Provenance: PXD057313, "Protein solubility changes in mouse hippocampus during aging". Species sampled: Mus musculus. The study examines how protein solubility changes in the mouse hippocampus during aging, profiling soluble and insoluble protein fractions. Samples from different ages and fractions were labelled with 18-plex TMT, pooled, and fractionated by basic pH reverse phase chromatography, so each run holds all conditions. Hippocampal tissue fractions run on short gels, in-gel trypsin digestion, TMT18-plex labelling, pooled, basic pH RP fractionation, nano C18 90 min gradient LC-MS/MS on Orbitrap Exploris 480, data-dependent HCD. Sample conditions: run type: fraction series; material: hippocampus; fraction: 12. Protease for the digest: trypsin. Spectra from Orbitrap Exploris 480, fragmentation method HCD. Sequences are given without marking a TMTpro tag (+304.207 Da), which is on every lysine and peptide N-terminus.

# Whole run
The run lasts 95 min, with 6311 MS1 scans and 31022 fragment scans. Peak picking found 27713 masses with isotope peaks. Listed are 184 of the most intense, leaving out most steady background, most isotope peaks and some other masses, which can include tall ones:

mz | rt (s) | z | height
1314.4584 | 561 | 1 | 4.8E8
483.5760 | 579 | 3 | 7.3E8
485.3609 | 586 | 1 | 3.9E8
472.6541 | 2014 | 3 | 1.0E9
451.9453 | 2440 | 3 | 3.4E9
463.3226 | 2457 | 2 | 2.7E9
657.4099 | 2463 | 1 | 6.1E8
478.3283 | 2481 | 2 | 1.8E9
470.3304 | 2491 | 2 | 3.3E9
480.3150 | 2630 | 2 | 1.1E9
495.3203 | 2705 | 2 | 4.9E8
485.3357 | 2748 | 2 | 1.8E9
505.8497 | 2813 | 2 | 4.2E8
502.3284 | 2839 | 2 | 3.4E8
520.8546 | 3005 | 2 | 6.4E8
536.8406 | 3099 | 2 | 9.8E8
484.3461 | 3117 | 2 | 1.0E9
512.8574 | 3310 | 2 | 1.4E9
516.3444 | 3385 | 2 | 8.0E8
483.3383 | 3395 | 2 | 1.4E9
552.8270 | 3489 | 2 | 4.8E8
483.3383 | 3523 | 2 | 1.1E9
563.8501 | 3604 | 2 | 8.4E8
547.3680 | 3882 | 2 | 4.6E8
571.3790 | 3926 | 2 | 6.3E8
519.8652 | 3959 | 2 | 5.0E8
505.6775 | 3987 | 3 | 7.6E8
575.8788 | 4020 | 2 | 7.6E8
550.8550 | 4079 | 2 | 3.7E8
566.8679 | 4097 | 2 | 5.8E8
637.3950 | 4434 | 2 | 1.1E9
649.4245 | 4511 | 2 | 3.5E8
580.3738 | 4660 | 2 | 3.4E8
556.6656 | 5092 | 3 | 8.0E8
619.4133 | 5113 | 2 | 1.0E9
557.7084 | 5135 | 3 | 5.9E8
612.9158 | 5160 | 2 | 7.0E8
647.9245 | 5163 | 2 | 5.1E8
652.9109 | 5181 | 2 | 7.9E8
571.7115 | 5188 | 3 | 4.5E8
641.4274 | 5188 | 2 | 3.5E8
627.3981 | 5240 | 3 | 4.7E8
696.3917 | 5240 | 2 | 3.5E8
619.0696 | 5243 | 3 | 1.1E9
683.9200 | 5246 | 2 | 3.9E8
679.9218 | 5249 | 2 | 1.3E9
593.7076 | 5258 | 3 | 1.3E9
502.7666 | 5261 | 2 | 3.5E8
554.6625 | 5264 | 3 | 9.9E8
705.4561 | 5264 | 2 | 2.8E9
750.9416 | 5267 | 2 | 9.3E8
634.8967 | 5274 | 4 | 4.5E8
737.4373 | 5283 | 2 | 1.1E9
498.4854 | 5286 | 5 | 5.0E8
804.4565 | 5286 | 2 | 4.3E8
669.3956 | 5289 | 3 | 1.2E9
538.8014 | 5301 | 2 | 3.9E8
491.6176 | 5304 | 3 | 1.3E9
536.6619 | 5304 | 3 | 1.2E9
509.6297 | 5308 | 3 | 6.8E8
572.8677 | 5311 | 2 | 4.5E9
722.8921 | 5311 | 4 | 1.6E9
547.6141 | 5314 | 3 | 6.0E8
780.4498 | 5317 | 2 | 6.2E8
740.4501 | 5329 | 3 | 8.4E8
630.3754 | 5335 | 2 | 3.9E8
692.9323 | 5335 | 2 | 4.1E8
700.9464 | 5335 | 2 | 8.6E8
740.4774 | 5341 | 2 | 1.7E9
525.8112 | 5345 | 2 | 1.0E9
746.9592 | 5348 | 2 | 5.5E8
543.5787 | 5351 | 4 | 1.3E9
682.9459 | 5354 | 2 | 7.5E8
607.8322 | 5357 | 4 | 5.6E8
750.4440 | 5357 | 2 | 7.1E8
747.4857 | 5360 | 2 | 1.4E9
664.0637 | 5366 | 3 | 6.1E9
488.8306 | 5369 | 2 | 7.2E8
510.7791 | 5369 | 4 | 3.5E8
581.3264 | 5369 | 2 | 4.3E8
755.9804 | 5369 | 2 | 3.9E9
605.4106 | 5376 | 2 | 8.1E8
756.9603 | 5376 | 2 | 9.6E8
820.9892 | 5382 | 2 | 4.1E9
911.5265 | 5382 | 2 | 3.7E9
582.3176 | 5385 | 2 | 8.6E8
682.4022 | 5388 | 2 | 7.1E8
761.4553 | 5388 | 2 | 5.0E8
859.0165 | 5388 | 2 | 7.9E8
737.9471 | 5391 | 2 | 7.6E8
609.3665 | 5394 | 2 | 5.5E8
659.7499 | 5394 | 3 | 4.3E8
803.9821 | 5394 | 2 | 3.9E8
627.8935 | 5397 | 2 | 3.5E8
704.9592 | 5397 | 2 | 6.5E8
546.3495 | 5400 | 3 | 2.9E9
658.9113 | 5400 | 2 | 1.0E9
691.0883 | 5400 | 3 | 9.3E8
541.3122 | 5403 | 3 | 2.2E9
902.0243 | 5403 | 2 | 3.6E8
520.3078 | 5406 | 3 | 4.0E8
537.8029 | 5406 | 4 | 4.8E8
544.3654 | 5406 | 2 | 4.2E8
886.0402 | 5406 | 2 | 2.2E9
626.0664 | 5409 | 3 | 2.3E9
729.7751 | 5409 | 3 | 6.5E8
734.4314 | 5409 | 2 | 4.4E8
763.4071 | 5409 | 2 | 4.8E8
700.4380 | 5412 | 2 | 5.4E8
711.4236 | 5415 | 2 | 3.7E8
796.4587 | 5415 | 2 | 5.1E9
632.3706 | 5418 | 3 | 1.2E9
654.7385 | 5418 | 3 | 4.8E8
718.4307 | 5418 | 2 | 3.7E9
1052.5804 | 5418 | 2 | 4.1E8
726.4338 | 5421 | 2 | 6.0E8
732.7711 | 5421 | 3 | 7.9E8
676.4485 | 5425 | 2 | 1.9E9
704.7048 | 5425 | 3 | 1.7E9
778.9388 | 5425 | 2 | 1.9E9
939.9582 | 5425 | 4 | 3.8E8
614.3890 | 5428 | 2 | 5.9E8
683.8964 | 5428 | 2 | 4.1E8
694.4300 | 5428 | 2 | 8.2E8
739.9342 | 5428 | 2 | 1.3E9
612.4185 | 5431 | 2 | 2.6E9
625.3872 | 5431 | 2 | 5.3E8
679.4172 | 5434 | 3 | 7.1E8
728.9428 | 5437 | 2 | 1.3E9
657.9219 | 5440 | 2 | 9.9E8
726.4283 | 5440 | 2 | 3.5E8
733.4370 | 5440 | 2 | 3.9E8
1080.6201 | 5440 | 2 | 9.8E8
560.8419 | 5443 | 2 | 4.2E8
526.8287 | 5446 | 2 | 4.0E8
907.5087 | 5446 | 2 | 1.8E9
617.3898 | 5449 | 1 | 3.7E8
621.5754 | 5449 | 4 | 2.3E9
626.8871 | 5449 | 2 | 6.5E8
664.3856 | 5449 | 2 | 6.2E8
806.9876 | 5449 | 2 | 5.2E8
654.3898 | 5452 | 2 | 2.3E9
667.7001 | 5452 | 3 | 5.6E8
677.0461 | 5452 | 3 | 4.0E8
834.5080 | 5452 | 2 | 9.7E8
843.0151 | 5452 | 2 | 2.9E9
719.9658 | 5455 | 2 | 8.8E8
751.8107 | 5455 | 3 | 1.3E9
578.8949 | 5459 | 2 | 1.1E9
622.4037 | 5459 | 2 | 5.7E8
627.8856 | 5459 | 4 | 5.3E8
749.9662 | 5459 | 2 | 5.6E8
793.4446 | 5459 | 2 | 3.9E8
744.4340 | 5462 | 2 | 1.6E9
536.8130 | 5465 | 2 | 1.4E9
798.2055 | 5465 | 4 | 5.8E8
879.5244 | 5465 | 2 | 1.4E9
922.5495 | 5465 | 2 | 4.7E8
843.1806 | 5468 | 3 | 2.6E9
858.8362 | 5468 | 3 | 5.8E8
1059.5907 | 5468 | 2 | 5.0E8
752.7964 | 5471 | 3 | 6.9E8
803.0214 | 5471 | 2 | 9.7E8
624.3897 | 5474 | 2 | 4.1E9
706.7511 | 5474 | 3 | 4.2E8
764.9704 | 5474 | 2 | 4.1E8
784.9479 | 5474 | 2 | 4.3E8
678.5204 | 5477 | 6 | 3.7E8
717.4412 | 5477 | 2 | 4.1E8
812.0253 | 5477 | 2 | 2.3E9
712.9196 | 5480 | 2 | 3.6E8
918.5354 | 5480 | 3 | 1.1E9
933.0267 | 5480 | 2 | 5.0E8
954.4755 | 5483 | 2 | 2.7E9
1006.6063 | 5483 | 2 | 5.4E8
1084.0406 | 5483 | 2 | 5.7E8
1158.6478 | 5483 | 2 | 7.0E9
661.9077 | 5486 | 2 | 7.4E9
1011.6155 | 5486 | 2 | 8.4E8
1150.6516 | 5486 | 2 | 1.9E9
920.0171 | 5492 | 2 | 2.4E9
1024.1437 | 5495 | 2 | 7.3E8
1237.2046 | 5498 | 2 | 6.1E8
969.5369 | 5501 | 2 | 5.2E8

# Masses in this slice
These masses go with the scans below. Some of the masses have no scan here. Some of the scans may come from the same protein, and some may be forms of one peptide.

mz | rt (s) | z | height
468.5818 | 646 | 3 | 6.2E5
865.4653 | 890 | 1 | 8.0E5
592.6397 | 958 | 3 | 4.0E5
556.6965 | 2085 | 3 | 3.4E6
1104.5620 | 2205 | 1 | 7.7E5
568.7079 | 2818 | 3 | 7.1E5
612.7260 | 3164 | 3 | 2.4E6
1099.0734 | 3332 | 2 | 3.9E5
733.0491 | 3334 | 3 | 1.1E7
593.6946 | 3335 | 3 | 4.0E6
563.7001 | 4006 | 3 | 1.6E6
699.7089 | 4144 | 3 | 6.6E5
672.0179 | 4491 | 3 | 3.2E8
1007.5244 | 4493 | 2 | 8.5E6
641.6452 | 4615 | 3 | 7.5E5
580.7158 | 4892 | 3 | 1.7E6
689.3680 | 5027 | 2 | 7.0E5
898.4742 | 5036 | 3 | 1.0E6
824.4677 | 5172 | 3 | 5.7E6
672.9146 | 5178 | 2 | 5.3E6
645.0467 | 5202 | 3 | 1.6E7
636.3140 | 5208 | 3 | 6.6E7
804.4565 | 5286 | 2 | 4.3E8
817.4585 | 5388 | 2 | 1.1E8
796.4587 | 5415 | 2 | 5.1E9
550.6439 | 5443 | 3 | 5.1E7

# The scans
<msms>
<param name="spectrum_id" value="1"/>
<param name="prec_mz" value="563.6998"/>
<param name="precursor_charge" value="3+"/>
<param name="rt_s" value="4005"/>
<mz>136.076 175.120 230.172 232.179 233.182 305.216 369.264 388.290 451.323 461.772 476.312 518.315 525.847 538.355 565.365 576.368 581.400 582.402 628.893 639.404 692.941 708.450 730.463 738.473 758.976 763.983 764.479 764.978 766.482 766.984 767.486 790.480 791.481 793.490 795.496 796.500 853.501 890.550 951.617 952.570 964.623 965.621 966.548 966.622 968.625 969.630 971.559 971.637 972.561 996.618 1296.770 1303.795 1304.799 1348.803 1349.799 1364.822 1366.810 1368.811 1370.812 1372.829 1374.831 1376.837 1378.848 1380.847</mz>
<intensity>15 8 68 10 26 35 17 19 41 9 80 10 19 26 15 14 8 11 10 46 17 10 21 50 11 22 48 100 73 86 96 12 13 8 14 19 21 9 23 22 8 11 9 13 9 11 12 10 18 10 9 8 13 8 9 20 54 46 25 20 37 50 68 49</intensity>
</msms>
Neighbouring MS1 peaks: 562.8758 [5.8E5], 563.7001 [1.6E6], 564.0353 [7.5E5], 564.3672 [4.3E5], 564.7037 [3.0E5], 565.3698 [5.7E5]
Proposed sequence: KVDVTSK (confidence 99%)
Protein: Endophilin-A2 (Sh3gl1, Q62419)
Explained peaks:
305.216	whole tag
369.264	b1 2+
451.323	y1
476.312	b3 2+
525.847	b4 2+
538.355	y2
576.368	b5 2+
639.404	y3
738.473	y4
853.501	y5
951.617	b3
952.570	y6

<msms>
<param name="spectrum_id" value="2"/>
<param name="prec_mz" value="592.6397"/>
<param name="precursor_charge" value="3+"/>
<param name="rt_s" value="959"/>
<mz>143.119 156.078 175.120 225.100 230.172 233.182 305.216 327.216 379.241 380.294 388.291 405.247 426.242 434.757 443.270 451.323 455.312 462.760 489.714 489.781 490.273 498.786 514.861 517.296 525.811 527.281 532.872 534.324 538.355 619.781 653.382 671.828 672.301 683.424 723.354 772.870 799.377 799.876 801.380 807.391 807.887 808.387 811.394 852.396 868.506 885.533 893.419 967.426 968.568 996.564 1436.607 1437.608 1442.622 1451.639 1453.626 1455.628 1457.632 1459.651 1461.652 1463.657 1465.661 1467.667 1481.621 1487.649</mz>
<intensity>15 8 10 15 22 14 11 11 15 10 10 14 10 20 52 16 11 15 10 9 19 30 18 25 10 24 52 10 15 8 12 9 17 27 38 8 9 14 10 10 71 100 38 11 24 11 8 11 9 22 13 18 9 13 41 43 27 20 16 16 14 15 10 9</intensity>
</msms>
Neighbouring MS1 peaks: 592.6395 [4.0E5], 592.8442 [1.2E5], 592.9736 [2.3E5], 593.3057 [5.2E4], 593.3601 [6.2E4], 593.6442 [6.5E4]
Proposed sequence: ESSDEDRDSK (confidence 90%)
Protein: Rab-like protein 6 (Rabl6, Q5U3K5)
Explained peaks:
305.216	whole tag
405.247	y4 2+
451.323	y1
462.760	y5 2+
527.281	y6 2+
538.355	y2
619.781	b8 2+
653.382	y3
671.828	y9 2+
723.354	b4
852.396	b5
967.426	b6

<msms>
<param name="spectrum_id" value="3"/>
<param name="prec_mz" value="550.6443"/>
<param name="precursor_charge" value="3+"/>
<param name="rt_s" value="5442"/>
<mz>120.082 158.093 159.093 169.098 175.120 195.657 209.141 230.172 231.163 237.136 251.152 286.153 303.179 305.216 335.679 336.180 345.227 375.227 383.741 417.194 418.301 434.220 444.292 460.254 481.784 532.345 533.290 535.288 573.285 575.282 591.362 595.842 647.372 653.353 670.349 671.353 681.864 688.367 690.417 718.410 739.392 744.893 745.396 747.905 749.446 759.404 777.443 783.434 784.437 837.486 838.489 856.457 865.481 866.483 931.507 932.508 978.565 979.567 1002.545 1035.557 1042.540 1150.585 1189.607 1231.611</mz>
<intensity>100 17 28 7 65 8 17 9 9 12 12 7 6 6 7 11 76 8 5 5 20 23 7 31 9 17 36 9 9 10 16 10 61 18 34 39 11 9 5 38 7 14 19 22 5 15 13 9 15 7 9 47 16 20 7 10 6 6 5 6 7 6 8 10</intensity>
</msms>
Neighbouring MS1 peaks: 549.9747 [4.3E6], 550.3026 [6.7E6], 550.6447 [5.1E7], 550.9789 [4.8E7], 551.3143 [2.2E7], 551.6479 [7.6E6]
Proposed sequence: RFWPAIDDGLR (confidence 99%)
Protein: 5'-3' exonuclease PLD3 (Pld3, O35405)
Explained peaks:
120.082	imm(F)
158.093	y1-NH3
159.093	imm(W)
169.098	internal-PA
175.120	y1
231.163	b1 2+
305.216	whole tag
335.679	y6-H2O 2+
345.227	y3
460.254	y4
481.784	b5 2+
575.282	y5
591.362	b2-NH3
595.842	b7 2+
653.353	b8 2+
670.349	y6-H2O
681.864	b9 2+
688.367	y6
759.404	y7
777.443	b3-NH3
856.457	y8
1042.540	y9
1189.607	y10
Likely interfering peptide: INDAFLHVMQR, charge 3, m/z 549.97; its peaks: y2 303.179, y3 434.220, b2 532.345, y4 533.290, b3 647.372, b4 718.410, y6 783.434, b5 865.481, b6 978.565

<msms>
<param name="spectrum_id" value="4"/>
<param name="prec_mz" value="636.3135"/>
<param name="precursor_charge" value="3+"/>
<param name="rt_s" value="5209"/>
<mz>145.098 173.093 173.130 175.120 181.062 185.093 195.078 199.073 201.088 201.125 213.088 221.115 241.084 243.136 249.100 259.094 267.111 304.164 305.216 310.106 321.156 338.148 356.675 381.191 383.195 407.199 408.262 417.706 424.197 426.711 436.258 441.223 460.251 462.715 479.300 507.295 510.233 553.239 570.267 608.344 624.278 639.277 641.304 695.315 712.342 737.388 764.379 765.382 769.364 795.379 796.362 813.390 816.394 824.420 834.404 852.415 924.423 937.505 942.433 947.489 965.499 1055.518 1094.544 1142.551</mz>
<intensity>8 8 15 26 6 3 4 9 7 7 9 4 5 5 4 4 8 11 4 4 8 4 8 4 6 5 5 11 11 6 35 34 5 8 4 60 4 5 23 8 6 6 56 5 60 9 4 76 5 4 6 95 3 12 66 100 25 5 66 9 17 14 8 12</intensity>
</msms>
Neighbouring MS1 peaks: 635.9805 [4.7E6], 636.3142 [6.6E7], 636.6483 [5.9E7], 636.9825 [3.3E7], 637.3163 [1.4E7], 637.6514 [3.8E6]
Proposed sequence: MAEESLETAAEHER (confidence 99%)
Protein: Exocyst complex component 6B (Exoc6b, A6H5Z3)
Explained peaks:
145.098	internal-TA-CO
173.093	internal-TA
173.130	internal-SL-CO
175.120	y1
201.088	internal-AE
201.125	internal-SL
221.115	y3 2+
241.084	internal-EE-H2O
243.136	internal-LE
249.100	internal-EH-H2O
259.094	internal-EE
267.111	internal-EH
304.164	y2
305.216	whole tag
321.156	y5 2+
338.148	internal-AEH
356.675	y6 2+
407.199	y7 2+
408.262	a1
424.197	y3-NH3
436.258	b1
441.223	y3
462.715	y8-H2O 2+
479.300	a2
507.295	b2
553.239	y4-NH3
570.267	y4
608.344	a3
624.278	y5-NH3
641.304	y5
695.315	y6-NH3
712.342	y6
737.388	a4
765.382	b4
795.379	y7-H2O
796.362	y7-NH3
813.390	y7
824.420	a5
834.404	b5-H2O
852.415	b5
924.423	y8-H2O
937.505	a6
942.433	y8
947.489	b6-H2O
965.499	b6
1055.518	y9
1094.544	b7
1142.551	y10

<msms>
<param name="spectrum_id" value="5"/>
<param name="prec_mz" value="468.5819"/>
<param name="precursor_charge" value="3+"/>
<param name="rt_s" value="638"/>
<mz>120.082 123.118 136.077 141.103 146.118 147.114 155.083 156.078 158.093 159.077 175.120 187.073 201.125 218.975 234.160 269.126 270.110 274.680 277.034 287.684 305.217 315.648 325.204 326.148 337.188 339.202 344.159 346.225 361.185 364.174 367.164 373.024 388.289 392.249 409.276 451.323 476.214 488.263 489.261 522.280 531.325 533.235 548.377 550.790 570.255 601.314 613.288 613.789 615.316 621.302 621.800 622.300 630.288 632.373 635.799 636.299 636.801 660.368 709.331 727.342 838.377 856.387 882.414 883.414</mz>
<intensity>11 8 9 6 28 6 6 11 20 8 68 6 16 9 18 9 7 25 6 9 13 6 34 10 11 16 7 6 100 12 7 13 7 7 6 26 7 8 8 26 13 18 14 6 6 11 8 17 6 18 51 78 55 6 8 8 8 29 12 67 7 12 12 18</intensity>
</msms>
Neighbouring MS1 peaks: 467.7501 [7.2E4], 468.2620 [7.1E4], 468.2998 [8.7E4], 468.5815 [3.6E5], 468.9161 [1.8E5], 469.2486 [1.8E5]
Proposed sequence: SREPPGDGER (confidence 99%)
Protein: Immunoglobulin-like domain-containing receptor 2 (Ildr2, B5TVM2)
Explained peaks:
155.083	internal-PG
158.093	y1-NH3
159.077	internal-GE-CO
175.120	y1
187.073	internal-GE
270.110	internal-PGD
274.680	b2 2+
305.217	whole tag
315.648	y6 2+
339.202	b3 2+
344.159	y3-NH3
361.185	y3
364.174	y7 2+
367.164	internal-PPGD
392.249	b1
476.214	y4
522.280	b7 2+
531.325	b2-NH3
533.235	y5
550.790	b8 2+
615.316	b9 2+
630.288	y6
660.368	b3-NH3
709.331	y7-H2O
727.342	y7
838.377	y8-H2O
856.387	y8

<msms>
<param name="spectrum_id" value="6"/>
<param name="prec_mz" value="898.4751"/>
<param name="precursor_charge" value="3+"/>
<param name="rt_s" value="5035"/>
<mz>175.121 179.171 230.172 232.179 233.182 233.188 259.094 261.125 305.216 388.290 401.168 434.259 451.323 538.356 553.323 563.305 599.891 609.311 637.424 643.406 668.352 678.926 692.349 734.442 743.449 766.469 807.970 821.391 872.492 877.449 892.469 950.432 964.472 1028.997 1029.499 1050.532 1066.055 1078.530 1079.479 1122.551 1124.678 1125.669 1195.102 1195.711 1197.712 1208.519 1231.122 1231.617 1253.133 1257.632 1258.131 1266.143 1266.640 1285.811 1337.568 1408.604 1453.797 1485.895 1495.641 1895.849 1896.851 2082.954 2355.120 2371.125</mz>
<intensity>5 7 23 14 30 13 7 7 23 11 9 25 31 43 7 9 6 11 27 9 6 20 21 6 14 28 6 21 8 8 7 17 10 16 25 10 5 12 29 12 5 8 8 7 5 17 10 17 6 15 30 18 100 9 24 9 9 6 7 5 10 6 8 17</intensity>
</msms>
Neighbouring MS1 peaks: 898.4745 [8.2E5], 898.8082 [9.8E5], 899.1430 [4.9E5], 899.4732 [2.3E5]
Proposed sequence: EEEEEEEEASKEVSK (confidence 99%)
Protein: Alpha-internexin (Ina, P46660)
Explained peaks:
259.094	internal-EE
305.216	whole tag
434.259	b1
451.323	y1
538.356	y2
563.305	b2
599.891	y5 2+
637.424	y3
643.406	y6 2+
678.926	y7 2+
692.349	b3
734.442	y8-H2O 2+
743.449	y8 2+
766.469	y4
807.970	y9 2+
821.391	b4
872.492	y10 2+
892.469	precursor-H2O 3+
950.432	b5
964.472	b11 2+
1028.997	b12 2+
1029.499	b12 2+ iso1
1066.055	y13 2+
1078.530	b13 2+
1079.479	b6
1208.519	b7
1285.811	y6
1337.568	b8
1408.604	b9
1485.895	y8
1495.641	b10

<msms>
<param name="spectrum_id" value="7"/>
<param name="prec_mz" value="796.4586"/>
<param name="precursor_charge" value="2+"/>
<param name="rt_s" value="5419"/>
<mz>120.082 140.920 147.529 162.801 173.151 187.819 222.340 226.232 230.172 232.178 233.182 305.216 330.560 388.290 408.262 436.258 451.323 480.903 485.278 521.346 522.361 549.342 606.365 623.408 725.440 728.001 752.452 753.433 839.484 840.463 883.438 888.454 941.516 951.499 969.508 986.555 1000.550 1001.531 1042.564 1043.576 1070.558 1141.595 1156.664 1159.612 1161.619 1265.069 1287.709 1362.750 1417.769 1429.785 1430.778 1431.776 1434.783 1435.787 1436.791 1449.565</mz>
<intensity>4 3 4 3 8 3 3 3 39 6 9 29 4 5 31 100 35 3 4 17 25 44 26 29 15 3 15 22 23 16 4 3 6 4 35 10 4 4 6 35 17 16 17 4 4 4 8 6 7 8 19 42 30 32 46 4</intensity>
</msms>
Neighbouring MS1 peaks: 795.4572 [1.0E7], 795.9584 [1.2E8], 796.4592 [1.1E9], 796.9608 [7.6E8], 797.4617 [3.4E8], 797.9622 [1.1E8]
Proposed sequence: MIGFSETAK (confidence 99%)
Protein: Vesicle-fusing ATPase (Nsf, P46460)
Explained peaks:
120.082	imm(F)
305.216	whole tag
408.262	a1
436.258	b1
451.323	y1
521.346	a2
522.361	y2
549.342	b2
606.365	b3
623.408	y3
725.440	a4
752.452	y4
753.433	b4
839.484	y5
840.463	b5
941.516	a6
951.499	b6-H2O
969.508	b6
986.555	y6
1042.564	a7
1043.576	y7
1070.558	b7
1141.595	b8
1156.664	y8

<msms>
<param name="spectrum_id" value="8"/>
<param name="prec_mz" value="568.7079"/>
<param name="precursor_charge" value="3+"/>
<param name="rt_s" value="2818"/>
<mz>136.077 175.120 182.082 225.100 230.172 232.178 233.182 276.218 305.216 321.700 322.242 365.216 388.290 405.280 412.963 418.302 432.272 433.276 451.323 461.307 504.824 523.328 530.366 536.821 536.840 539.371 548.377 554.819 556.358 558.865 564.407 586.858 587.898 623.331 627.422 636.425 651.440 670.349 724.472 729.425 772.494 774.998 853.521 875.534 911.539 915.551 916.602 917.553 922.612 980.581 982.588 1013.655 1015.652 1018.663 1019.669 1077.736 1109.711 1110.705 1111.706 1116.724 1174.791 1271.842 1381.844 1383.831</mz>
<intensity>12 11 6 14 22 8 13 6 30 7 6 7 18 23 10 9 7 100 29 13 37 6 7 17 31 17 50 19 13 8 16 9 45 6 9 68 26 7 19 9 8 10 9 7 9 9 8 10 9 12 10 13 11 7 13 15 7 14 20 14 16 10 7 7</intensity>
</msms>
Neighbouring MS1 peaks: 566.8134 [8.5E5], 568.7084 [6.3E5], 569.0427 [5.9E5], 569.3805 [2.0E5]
Proposed sequence: QPPPKPK (confidence 98%)
Protein: Neuronal tyrosine-phosphorylated phosphoinositide-3-kinase adapter 2 (Nyap2, Q8BM65) (or a close relative)
Explained peaks:
305.216	whole tag
405.280	a1
433.276	b1
451.323	y1
530.366	y2-H2O
539.371	y4 2+
548.377	y2
587.898	y5 2+
627.422	internal-PPK
636.425	y6 2+
724.472	internal-PPPK
1077.736	y4
1174.791	y5
1271.842	y6

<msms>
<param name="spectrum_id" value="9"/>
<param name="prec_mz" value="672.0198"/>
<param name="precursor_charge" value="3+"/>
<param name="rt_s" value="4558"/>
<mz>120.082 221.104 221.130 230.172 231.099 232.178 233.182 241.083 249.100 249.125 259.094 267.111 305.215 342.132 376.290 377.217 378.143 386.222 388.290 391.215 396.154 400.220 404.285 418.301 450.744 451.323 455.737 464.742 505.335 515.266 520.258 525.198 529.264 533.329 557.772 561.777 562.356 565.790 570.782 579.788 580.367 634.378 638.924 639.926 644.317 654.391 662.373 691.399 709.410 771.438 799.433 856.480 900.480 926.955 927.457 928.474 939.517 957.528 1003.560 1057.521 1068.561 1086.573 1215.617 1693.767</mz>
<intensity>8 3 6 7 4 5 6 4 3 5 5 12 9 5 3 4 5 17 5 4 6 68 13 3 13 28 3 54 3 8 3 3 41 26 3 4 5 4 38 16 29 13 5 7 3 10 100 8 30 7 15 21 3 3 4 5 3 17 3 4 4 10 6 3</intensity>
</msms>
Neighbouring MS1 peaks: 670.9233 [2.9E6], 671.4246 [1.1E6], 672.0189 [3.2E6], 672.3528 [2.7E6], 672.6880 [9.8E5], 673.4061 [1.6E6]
Proposed sequence: VEEHEETFEEK (confidence 99%)
Protein: Neurofilament medium polypeptide (Nefm, P08553)
Explained peaks:
120.082	imm(F)
221.130	internal-TF-CO
231.099	internal-ET
241.083	internal-EE-H2O
249.100	internal-EH-H2O
249.125	internal-TF
259.094	internal-EE
267.111	internal-EH
305.215	whole tag
376.290	a1
378.143	internal-EEH-H2O
391.215	b4-H2O 2+
396.154	internal-EEH
400.220	b4 2+
404.285	b1
451.323	y1
455.737	b5-H2O 2+
464.742	b5 2+
505.335	a2
520.258	b6-H2O 2+
525.198	internal-EEHE
529.264	b6 2+
533.329	b2
562.356	y2-H2O
570.782	b7-H2O 2+
579.788	b7 2+
580.367	y2
634.378	a3
644.317	b8-H2O 2+
662.373	b3
691.399	y3-H2O
709.410	y3
771.438	a4
799.433	b4
856.480	y4
900.480	a5
928.474	b5
939.517	y5-H2O
957.528	y5
1057.521	b6
1068.561	y6-H2O
1086.573	y6
1215.617	y7

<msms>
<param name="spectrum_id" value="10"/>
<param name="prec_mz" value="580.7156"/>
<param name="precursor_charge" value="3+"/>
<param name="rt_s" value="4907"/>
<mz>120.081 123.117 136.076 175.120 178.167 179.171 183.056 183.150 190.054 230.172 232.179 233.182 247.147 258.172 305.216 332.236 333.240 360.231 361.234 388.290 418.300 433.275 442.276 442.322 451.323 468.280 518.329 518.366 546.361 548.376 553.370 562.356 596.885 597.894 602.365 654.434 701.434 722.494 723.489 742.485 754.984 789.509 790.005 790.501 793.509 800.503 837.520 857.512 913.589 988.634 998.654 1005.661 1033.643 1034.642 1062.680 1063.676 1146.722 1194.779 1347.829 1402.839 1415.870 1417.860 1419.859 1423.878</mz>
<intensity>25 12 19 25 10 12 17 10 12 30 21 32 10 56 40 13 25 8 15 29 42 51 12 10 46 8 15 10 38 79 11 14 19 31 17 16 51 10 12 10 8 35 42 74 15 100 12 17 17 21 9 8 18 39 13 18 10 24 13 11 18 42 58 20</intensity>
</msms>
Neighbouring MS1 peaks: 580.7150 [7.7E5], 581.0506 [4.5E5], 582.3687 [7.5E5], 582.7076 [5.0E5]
Proposed sequence: QLPVDKK (confidence 95%)
Protein: pre-rRNA 2'-O-ribose RNA methyltransferase FTSJ3 (Ftsj3, Q9DBE9)
Explained peaks:
305.216	whole tag
433.275	b1
442.322	y2 2+
451.323	y1
518.366	a2
546.361	b2
597.894	y5 2+
654.434	y6 2+
742.485	b4
857.512	b5
998.654	y3
1194.779	y5

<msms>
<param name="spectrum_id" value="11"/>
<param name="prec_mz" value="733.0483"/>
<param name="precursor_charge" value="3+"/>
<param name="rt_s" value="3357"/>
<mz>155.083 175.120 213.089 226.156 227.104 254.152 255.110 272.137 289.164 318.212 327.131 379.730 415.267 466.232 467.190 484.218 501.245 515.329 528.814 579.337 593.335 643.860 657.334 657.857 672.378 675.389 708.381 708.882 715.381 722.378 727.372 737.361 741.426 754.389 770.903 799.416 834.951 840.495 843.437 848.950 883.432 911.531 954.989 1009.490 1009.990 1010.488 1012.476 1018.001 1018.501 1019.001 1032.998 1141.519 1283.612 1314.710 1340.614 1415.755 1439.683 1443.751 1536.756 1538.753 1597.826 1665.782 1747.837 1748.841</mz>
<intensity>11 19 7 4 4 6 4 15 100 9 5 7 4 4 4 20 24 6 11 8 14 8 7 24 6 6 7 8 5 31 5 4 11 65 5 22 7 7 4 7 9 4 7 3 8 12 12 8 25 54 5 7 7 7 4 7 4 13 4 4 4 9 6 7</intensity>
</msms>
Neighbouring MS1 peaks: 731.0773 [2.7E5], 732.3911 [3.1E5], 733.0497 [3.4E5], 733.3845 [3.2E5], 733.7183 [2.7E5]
Proposed sequence: ARPEVAQEEEPGVPDNR (confidence 99%)
Protein: Serine/threonine-protein kinase LMTK3 (Lmtk3, Q5XJV6)
Explained peaks:
155.083	internal-PG
175.120	y1
213.089	internal-PD
227.104	internal-PE
254.152	internal-PGV
272.137	y2-NH3
289.164	y2
327.131	internal-PDN
379.730	b4 2+
466.232	internal-PGVPD
484.218	y4-NH3
501.245	y4
515.329	b2-NH3
528.814	b7 2+
593.335	b8 2+
657.334	y6
657.857	b9 2+
722.378	b10 2+
727.372	precursor-NH3 3+
737.361	y7-NH3
741.426	b4-NH3
754.389	y7
770.903	b11 2+
799.416	b12 2+
840.495	b5-NH3
848.950	b13 2+
883.432	y8
911.531	b6-NH3
954.989	b15 2+
1012.476	y9
1141.519	y10
1314.710	b9
1340.614	y12
1415.755	a10
1439.683	y13
1443.751	b10
1597.826	b12
1665.782	y15

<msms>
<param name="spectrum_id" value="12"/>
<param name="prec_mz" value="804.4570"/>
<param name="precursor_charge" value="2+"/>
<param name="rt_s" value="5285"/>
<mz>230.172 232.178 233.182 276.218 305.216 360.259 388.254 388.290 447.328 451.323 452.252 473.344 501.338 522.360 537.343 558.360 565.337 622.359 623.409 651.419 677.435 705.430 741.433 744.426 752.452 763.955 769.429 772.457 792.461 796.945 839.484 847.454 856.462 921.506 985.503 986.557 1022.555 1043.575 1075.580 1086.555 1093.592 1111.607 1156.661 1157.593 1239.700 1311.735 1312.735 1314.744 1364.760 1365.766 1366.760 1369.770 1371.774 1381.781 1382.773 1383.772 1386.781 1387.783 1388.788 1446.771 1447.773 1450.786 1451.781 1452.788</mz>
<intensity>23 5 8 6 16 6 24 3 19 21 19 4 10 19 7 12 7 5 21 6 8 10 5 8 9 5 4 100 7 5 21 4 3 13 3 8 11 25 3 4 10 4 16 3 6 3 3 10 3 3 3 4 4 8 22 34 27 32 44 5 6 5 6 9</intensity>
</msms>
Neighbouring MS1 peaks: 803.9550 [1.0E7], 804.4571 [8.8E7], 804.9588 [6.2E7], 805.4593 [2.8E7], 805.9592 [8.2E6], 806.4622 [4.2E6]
Against scan 7, the neutral mass is about 16.00 Da heavier. The peaks in common include scan 7's y1, y2, y3, y4, y5, y6, y7 and y8. Moved by the same mass: scan 7's b1 to 452.252, b2 to 565.337, b3 to 622.359, b4 to 769.429, b5 to 856.462.
Proposed sequence: M[+15.9949]IGFSETAK (confidence 99%)
Protein: Vesicle-fusing ATPase (Nsf, P46460)
Explained peaks:
305.216	whole tag
451.323	y1
452.252	b1
501.338	b2-CH4SO
522.360	y2
537.343	a2
558.360	b3-CH4SO
565.337	b2
622.359	b3
623.409	y3
705.430	b4-CH4SO
741.433	a4
752.452	y4
769.429	b4
772.457	precursor-CH4SO 2+
792.461	b5-CH4SO
839.484	y5
856.462	b5
921.506	b6-CH4SO
985.503	b6
986.557	y6
1022.555	b7-CH4SO
1043.575	y7
1086.555	b7
1093.592	b8-CH4SO
1156.661	y8
1157.593	b8

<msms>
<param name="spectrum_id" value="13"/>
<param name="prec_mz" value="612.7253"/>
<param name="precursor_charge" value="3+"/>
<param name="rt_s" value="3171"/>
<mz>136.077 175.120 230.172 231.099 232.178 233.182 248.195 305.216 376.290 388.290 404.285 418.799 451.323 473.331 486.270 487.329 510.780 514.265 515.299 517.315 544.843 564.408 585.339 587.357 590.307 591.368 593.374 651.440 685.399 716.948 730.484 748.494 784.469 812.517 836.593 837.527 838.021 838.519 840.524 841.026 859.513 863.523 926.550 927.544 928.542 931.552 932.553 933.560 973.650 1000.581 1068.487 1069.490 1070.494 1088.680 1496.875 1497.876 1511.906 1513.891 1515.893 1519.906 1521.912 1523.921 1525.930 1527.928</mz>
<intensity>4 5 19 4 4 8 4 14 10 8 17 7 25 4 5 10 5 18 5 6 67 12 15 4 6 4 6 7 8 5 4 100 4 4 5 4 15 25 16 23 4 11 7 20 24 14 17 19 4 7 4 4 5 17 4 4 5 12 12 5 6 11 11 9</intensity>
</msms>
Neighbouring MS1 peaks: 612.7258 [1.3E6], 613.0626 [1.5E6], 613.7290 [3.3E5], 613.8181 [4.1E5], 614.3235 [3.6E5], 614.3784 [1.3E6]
Proposed sequence: VKHDPSLK (confidence 99%)
Protein: Neurofascin (Nfasc, A0A087WPX3)
Explained peaks:
305.216	whole tag
376.290	a1
404.285	b1
418.799	b2 2+
451.323	y1
487.329	b3 2+
544.843	b4 2+
564.408	y2
593.374	b5 2+
651.440	y3
685.399	internal-KHD
716.948	y7 2+
730.484	y4-H2O
748.494	y4
836.593	b2
863.523	y5
973.650	b3
1000.581	y6
1088.680	b4

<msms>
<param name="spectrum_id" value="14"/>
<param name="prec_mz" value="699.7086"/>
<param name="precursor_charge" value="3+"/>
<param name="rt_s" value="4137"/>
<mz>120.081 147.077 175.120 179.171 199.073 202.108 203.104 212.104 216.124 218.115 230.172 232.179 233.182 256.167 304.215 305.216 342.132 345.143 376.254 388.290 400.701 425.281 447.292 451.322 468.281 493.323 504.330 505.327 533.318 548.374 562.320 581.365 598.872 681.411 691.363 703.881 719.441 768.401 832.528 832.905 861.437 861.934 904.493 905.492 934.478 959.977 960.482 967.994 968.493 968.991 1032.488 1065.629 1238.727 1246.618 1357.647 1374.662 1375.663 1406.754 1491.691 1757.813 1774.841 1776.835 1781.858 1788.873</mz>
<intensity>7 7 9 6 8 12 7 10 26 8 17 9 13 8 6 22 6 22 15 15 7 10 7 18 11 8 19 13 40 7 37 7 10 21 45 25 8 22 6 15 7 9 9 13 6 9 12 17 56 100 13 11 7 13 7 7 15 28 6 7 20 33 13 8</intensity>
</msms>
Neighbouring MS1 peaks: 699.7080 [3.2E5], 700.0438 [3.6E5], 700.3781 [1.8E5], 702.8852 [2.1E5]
Proposed sequence: AADEPEDSELERK (confidence 99%)
Protein: Serine/threonine-protein kinase LMTK3 (Lmtk3, Q5XJV6)
Explained peaks:
304.215	y2 2+
305.216	whole tag
342.132	internal-DEP
376.254	b1
425.281	y4 2+
447.292	b2
451.322	y1
533.318	y6 2+
562.320	b3
691.363	b4
703.881	y9 2+
719.441	y3-NH3
768.401	y10 2+
832.528	y4-NH3
861.437	y12 2+
861.934	y12 2+ iso1
1032.488	b7
1065.629	y6
1406.754	y9

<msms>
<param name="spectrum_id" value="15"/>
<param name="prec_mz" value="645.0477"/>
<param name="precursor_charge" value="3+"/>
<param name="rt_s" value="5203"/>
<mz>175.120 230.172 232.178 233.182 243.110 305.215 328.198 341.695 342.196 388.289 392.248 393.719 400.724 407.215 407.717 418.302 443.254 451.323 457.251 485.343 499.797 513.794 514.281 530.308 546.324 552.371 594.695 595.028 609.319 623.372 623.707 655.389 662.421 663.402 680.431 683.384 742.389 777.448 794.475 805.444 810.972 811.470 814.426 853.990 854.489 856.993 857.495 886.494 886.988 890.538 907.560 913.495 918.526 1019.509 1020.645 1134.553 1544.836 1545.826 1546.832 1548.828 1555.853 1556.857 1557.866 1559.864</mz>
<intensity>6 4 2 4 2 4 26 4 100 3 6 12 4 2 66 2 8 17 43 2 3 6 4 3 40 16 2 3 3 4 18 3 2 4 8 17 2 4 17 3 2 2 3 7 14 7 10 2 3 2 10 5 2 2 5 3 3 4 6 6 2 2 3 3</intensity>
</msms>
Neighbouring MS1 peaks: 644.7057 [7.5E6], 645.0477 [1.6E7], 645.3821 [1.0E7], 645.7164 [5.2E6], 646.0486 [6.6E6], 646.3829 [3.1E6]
Proposed sequence: SPGHMVILNQTK (confidence 99%)
Protein: SAFB-like transcription modulator (Sltm, Q8CH25)
Explained peaks:
243.110	internal-NQ
305.215	whole tag
342.196	b4 2+
392.248	b1
407.717	b5 2+
451.323	y1
457.251	b6 2+
513.794	b7 2+
546.324	b3
552.371	y2
655.389	a4
662.421	y3-H2O
663.402	y3-NH3
680.431	y3
683.384	b4
777.448	y4-NH3
794.475	y4
814.426	b5
890.538	y5-NH3
907.560	y5
913.495	b6
1020.645	y6

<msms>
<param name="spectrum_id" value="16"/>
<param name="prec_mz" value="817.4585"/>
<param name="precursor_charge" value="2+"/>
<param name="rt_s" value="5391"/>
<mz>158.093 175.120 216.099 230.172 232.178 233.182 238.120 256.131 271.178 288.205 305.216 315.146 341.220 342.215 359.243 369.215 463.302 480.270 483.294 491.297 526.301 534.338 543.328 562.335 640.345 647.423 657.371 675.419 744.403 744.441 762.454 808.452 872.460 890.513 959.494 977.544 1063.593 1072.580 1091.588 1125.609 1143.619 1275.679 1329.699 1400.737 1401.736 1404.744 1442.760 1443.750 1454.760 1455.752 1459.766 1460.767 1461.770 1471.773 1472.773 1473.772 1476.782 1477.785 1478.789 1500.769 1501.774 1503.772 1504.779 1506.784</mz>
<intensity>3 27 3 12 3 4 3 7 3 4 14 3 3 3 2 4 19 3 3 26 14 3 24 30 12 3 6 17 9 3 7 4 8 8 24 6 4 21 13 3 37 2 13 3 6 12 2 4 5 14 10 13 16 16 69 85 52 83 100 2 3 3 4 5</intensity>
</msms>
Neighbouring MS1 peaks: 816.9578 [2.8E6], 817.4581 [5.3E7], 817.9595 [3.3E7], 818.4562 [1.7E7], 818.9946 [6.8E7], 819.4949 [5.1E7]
Proposed sequence: WALSQSNPSALR (confidence 99%)
Protein: Transitional endoplasmic reticulum ATPase (Vcp, Q01853)
Explained peaks:
158.093	y1-NH3
175.120	y1
238.120	internal-PSA-H2O
256.131	internal-PSA
271.178	y2-NH3
288.205	y2
305.216	whole tag
342.215	y3-NH3
359.243	y3
369.215	internal-PSAL
463.302	a1
491.297	b1
526.301	y5-NH3
534.338	a2
543.328	y5
562.335	b2
640.345	y6-NH3
647.423	a3
657.371	y6
675.419	b3
744.403	y7
744.441	b4-H2O
762.454	b4
808.452	precursor-H2O 2+
872.460	y8
890.513	b5
959.494	y9
977.544	b6
1063.593	a7
1072.580	y10
1091.588	b7
1125.609	y11-H2O
1143.619	y11
1275.679	b9
1442.760	b11-NH3
1443.750	b11-NH3 iso1

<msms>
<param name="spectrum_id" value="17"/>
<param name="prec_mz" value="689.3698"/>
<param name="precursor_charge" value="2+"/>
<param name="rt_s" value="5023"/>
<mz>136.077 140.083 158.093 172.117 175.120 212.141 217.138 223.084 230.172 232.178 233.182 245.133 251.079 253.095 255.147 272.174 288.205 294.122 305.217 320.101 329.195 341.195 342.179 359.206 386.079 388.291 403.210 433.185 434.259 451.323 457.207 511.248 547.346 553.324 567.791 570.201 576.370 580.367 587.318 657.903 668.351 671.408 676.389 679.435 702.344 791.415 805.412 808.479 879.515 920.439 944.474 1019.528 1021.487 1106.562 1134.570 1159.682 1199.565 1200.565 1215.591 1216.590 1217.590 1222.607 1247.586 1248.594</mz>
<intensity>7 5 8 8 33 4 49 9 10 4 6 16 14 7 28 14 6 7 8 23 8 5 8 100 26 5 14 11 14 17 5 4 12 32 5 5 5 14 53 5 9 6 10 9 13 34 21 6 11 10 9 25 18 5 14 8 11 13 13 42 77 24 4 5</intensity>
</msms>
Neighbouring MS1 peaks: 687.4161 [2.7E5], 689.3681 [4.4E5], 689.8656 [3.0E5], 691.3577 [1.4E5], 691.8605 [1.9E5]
Proposed sequence: ELEDLDSPR (confidence 99%)
Protein: Rab11 family-interacting protein 3 (Rab11fip3, Q8CHD8)
Explained peaks:
158.093	y1-NH3
175.120	y1
255.147	y2-NH3
272.174	y2
305.217	whole tag
341.195	y3-H2O
342.179	y3-NH3
359.206	y3
434.259	b1
457.207	y4-NH3
547.346	b2
587.318	y5
676.389	b3
702.344	y6
791.415	b4
944.474	y8
1019.528	b6
1106.562	b7

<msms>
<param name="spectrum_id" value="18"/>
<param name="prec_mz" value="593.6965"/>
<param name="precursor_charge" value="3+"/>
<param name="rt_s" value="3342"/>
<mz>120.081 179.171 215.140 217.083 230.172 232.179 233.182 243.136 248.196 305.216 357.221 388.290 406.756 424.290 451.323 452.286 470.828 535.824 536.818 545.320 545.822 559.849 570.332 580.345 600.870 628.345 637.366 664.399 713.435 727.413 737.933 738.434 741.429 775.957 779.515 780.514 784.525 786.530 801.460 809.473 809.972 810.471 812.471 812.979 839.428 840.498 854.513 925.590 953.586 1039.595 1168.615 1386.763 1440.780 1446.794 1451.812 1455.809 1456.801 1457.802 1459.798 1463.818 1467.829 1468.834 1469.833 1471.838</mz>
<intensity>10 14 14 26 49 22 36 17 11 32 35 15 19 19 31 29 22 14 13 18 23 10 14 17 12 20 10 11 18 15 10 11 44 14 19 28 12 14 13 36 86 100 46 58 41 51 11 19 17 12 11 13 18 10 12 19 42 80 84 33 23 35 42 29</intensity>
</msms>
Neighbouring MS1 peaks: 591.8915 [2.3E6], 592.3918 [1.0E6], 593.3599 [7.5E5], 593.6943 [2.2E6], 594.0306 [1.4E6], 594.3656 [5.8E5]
Proposed sequence: FQGSDGKK (confidence 90%)
Protein: KH domain-containing, RNA-binding, signal transduction-associated protein 2 (Khdrbs2, Q9WU01)
Explained peaks:
120.081	imm(F)
305.216	whole tag
424.290	a1
451.323	y1
452.286	b1
470.828	y3 2+
580.345	b2
637.366	b3
664.399	y7 2+
839.428	b5

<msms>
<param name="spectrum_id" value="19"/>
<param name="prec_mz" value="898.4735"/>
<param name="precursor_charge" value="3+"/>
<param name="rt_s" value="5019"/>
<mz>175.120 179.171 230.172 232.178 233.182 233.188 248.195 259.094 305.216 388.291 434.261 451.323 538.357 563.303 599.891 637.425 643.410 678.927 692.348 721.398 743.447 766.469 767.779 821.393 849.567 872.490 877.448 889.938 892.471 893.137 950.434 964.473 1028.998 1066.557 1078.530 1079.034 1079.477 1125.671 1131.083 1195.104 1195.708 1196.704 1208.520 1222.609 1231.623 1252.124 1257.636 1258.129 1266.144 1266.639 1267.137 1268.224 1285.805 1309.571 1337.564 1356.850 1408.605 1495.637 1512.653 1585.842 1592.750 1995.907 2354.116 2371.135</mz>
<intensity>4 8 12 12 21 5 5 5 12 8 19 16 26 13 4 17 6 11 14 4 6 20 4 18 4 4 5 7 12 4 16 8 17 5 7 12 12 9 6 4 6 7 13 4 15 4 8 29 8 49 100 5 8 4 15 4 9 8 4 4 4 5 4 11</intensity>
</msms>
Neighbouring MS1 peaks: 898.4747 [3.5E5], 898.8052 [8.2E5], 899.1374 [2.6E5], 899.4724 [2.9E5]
The same precursor as scan 6 and at about the same time. Shared peaks include that scan's y3, y4, y5 2+, y6, y6 2+, y7 2+, y8 2+ and y10 2+.
Proposed sequence: EEEEEEEEASKEVSK (confidence 99%)
Protein: Alpha-internexin (Ina, P46660)
Explained peaks:
259.094	internal-EE
305.216	whole tag
434.261	b1
451.323	y1
538.357	y2
563.303	b2
599.891	y5 2+
637.425	y3
643.410	y6 2+
678.927	y7 2+
692.348	b3
743.447	y8 2+
766.469	y4
821.393	b4
872.490	y10 2+
892.471	precursor-H2O 3+
950.434	b5
964.473	b11 2+
1028.998	b12 2+
1078.530	b13 2+
1079.034	b13 2+ iso1
1079.477	b6
1208.520	b7
1285.805	y6
1309.571	a8
1337.564	b8
1356.850	y7
1408.605	b9
1495.637	b10

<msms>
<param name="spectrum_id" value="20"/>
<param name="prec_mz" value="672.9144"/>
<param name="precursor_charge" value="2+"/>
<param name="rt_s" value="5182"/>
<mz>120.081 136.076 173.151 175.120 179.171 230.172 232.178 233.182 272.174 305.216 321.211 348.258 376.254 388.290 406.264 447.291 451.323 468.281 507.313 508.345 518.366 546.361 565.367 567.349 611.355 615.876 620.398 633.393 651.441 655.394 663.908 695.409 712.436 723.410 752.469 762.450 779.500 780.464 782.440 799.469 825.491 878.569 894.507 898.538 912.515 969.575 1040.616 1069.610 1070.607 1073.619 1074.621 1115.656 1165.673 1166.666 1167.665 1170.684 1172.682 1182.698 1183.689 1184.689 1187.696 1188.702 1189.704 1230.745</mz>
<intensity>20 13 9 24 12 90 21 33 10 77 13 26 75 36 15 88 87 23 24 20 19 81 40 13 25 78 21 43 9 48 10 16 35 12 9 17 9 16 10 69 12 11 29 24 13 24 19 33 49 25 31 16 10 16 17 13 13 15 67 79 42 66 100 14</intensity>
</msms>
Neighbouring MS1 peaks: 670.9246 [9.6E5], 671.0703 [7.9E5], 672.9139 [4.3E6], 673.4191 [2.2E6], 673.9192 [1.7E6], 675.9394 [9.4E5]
Proposed sequence: AAVSFNK (confidence 98%)
Protein: FK506-binding protein 15 (Fkbp15, Q6P9Q6)
Explained peaks:
120.081	imm(F)
305.216	whole tag
348.258	a1
376.254	b1
447.291	b2
451.323	y1
518.366	a3
546.361	b3
565.367	y2
633.393	b4
663.908	precursor-H2O 2+
695.409	y3-NH3
712.436	y3
752.469	a5
762.450	b5-H2O
780.464	b5
782.440	y4-NH3
799.469	y4
894.507	b6
898.538	y5
969.575	y6

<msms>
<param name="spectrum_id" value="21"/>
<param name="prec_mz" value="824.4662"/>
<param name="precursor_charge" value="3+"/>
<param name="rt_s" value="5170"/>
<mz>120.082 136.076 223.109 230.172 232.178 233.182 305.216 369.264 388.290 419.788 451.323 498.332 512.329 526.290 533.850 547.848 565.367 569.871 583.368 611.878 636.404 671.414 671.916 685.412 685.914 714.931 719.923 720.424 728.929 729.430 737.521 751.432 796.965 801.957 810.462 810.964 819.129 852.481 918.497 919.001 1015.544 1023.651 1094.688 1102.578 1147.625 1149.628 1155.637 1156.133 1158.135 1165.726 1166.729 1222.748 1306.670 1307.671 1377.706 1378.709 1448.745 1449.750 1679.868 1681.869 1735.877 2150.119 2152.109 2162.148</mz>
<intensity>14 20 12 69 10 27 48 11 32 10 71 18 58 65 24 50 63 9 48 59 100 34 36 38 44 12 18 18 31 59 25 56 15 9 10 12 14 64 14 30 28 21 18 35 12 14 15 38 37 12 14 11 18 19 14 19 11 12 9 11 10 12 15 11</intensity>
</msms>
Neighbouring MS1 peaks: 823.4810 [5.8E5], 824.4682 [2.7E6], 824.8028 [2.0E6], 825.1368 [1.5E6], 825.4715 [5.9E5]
Proposed sequence: KTGQAAGFSYTDANK (confidence 99%)
Protein: Cytochrome c, somatic (Cycs, P62897)
Explained peaks:
120.082	imm(F)
136.076	imm(Y)
305.216	whole tag
369.264	b1 2+
419.788	b2 2+
451.323	y1
512.329	b4 2+
547.848	b5 2+
565.367	y2
583.368	b6 2+
611.878	b7 2+
636.404	y3
685.412	b8 2+
685.914	b8 2+ iso1
719.923	b9-H2O 2+
720.424	b9-H2O 2+ iso1
728.929	b9 2+
737.521	b1
751.432	y4
810.462	b10 2+
810.964	b10 2+ iso1
852.481	y5
918.497	b12 2+
919.001	b12 2+ iso1
1015.544	y6
1023.651	b4
1094.688	b5
1102.578	y7
1165.726	b6
1166.729	b6 iso1
1222.748	b7
1306.670	y9
1307.671	y9 iso1
1377.706	y10
1378.709	y10 iso1
1448.745	y11
1449.750	y11 iso1

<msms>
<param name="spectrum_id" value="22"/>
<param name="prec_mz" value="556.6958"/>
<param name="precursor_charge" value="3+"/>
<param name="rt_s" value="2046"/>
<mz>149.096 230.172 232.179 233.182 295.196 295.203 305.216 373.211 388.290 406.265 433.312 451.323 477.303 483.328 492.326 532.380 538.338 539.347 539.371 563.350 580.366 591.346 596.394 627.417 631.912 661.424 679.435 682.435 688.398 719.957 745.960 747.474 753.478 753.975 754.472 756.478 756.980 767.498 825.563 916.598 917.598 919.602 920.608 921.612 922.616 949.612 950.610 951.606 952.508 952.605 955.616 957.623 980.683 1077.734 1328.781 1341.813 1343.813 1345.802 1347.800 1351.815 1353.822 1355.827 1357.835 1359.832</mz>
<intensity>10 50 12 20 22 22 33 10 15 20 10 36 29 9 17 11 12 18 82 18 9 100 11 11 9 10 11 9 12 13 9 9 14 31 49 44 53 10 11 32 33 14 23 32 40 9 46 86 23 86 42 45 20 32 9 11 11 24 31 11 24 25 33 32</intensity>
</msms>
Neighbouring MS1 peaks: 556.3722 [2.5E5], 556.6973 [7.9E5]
Proposed sequence: TANPPKK (confidence 98%)
Protein: Serine/threonine-protein phosphatase PP1-beta catalytic subunit (Ppp1cb, P62141)
Explained peaks:
305.216	whole tag
406.265	b1
433.312	y1-H2O
451.323	y1
477.303	b2
539.371	y4 2+
563.350	a3
591.346	b3
596.394	y5 2+
627.417	internal-PPK
631.912	y6 2+
688.398	b4
980.683	y3
1077.734	y4

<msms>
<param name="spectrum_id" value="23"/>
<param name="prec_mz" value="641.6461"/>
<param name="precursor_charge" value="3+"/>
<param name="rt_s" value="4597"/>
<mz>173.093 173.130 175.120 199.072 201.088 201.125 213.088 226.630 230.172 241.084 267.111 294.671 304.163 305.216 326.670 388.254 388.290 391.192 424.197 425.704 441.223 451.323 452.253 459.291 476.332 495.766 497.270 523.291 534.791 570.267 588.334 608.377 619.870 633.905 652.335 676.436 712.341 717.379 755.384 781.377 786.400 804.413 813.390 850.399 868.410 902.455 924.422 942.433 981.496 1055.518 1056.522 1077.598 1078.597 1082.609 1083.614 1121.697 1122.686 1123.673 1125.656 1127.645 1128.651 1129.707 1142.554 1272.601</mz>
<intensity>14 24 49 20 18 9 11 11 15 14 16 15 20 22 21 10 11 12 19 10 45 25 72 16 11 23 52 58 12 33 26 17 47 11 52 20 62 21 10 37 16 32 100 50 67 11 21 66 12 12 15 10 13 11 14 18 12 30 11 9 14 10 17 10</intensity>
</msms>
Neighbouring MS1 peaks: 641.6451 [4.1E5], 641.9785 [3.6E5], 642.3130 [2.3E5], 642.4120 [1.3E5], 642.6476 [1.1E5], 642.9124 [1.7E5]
Against scan 4, the neutral mass is about 16.00 Da heavier. The peaks in common include that scan's y2, y3, y4, y6, y7, y8, y9 and y10. Moved by the same mass: scan 4's b1 to 452.253, b2 to 523.291, b4 to 781.377, b5 to 868.410, b6 to 981.496.
Proposed sequence: M[+15.9949]AEESLETAAEHER (confidence 99%)
Protein: Exocyst complex component 6B (Exoc6b, A6H5Z3)
Explained peaks:
173.093	internal-TA
173.130	internal-SL-CO
175.120	y1
201.088	internal-AE
201.125	internal-SL
267.111	internal-EH
304.163	y2
305.216	whole tag
424.197	y3-NH3
441.223	y3
452.253	b1
459.291	b2-CH4SO
523.291	b2
570.267	y4
588.334	b3-CH4SO
652.335	b3
712.341	y6
717.379	b4-CH4SO
781.377	b4
804.413	b5-CH4SO
813.390	y7
850.399	b5-H2O
868.410	b5
924.422	y8-H2O
942.433	y8
981.496	b6
1055.518	y9
1056.522	y9 iso1
1142.554	y10

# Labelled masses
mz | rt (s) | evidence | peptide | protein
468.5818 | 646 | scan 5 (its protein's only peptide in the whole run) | SREPPGDGER | Ildr2 (rests on one peptide)
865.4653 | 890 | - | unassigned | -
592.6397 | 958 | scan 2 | ESSDEDRDSK | Rabl6
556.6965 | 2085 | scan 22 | TANPPKK | Ppp1cb
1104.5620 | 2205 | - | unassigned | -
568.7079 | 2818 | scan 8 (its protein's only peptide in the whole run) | QPPPKPK | Nyap2 (or a close relative) (rests on one peptide)
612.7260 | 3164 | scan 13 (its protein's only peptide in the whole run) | VKHDPSLK | Nfasc (rests on one peptide)
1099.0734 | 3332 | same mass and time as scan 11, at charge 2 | ARPEVAQEEEPGVPDNR | Lmtk3
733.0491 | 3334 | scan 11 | ARPEVAQEEEPGVPDNR | Lmtk3
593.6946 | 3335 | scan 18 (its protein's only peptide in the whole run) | FQGSDGKK | Khdrbs2 (rests on one peptide)
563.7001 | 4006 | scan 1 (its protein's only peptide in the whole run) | KVDVTSK | Sh3gl1 (rests on one peptide)
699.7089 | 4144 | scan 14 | AADEPEDSELERK | Lmtk3
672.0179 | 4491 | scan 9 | VEEHEETFEEK | Nefm
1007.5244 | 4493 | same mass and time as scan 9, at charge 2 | VEEHEETFEEK | Nefm
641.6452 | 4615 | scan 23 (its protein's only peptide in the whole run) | M[+15.9949]AEESLETAAEHER | Exoc6b (rests on one peptide)
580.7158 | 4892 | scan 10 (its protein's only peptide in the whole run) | QLPVDKK | Ftsj3 (rests on one peptide)
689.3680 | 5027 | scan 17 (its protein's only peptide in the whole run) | ELEDLDSPR | Rab11fip3 (rests on one peptide)
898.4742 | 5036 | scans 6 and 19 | EEEEEEEEASKEVSK | Ina
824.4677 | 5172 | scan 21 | KTGQAAGFSYTDANK | Cycs
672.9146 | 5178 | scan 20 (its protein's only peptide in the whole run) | AAVSFNK | Fkbp15 (rests on one peptide)
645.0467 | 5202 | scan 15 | SPGHMVILNQTK | Sltm
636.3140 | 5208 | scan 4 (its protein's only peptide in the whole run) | MAEESLETAAEHER | Exoc6b (rests on one peptide)
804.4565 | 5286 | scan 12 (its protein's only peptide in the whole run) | M[+15.9949]IGFSETAK | Nsf (rests on one peptide)
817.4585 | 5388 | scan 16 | WALSQSNPSALR | Vcp
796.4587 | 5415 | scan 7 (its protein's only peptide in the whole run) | MIGFSETAK | Nsf (rests on one peptide)
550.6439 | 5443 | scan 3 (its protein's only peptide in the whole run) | RFWPAIDDGLR | Pld3 (rests on one peptide)

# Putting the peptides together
- Scans 11 and 14: 2 peptides of Serine/threonine-protein kinase LMTK3 (Lmtk3, Q5XJV6). These scans cover residues 1139-1155 and 1299-1311 of its 1424 residues.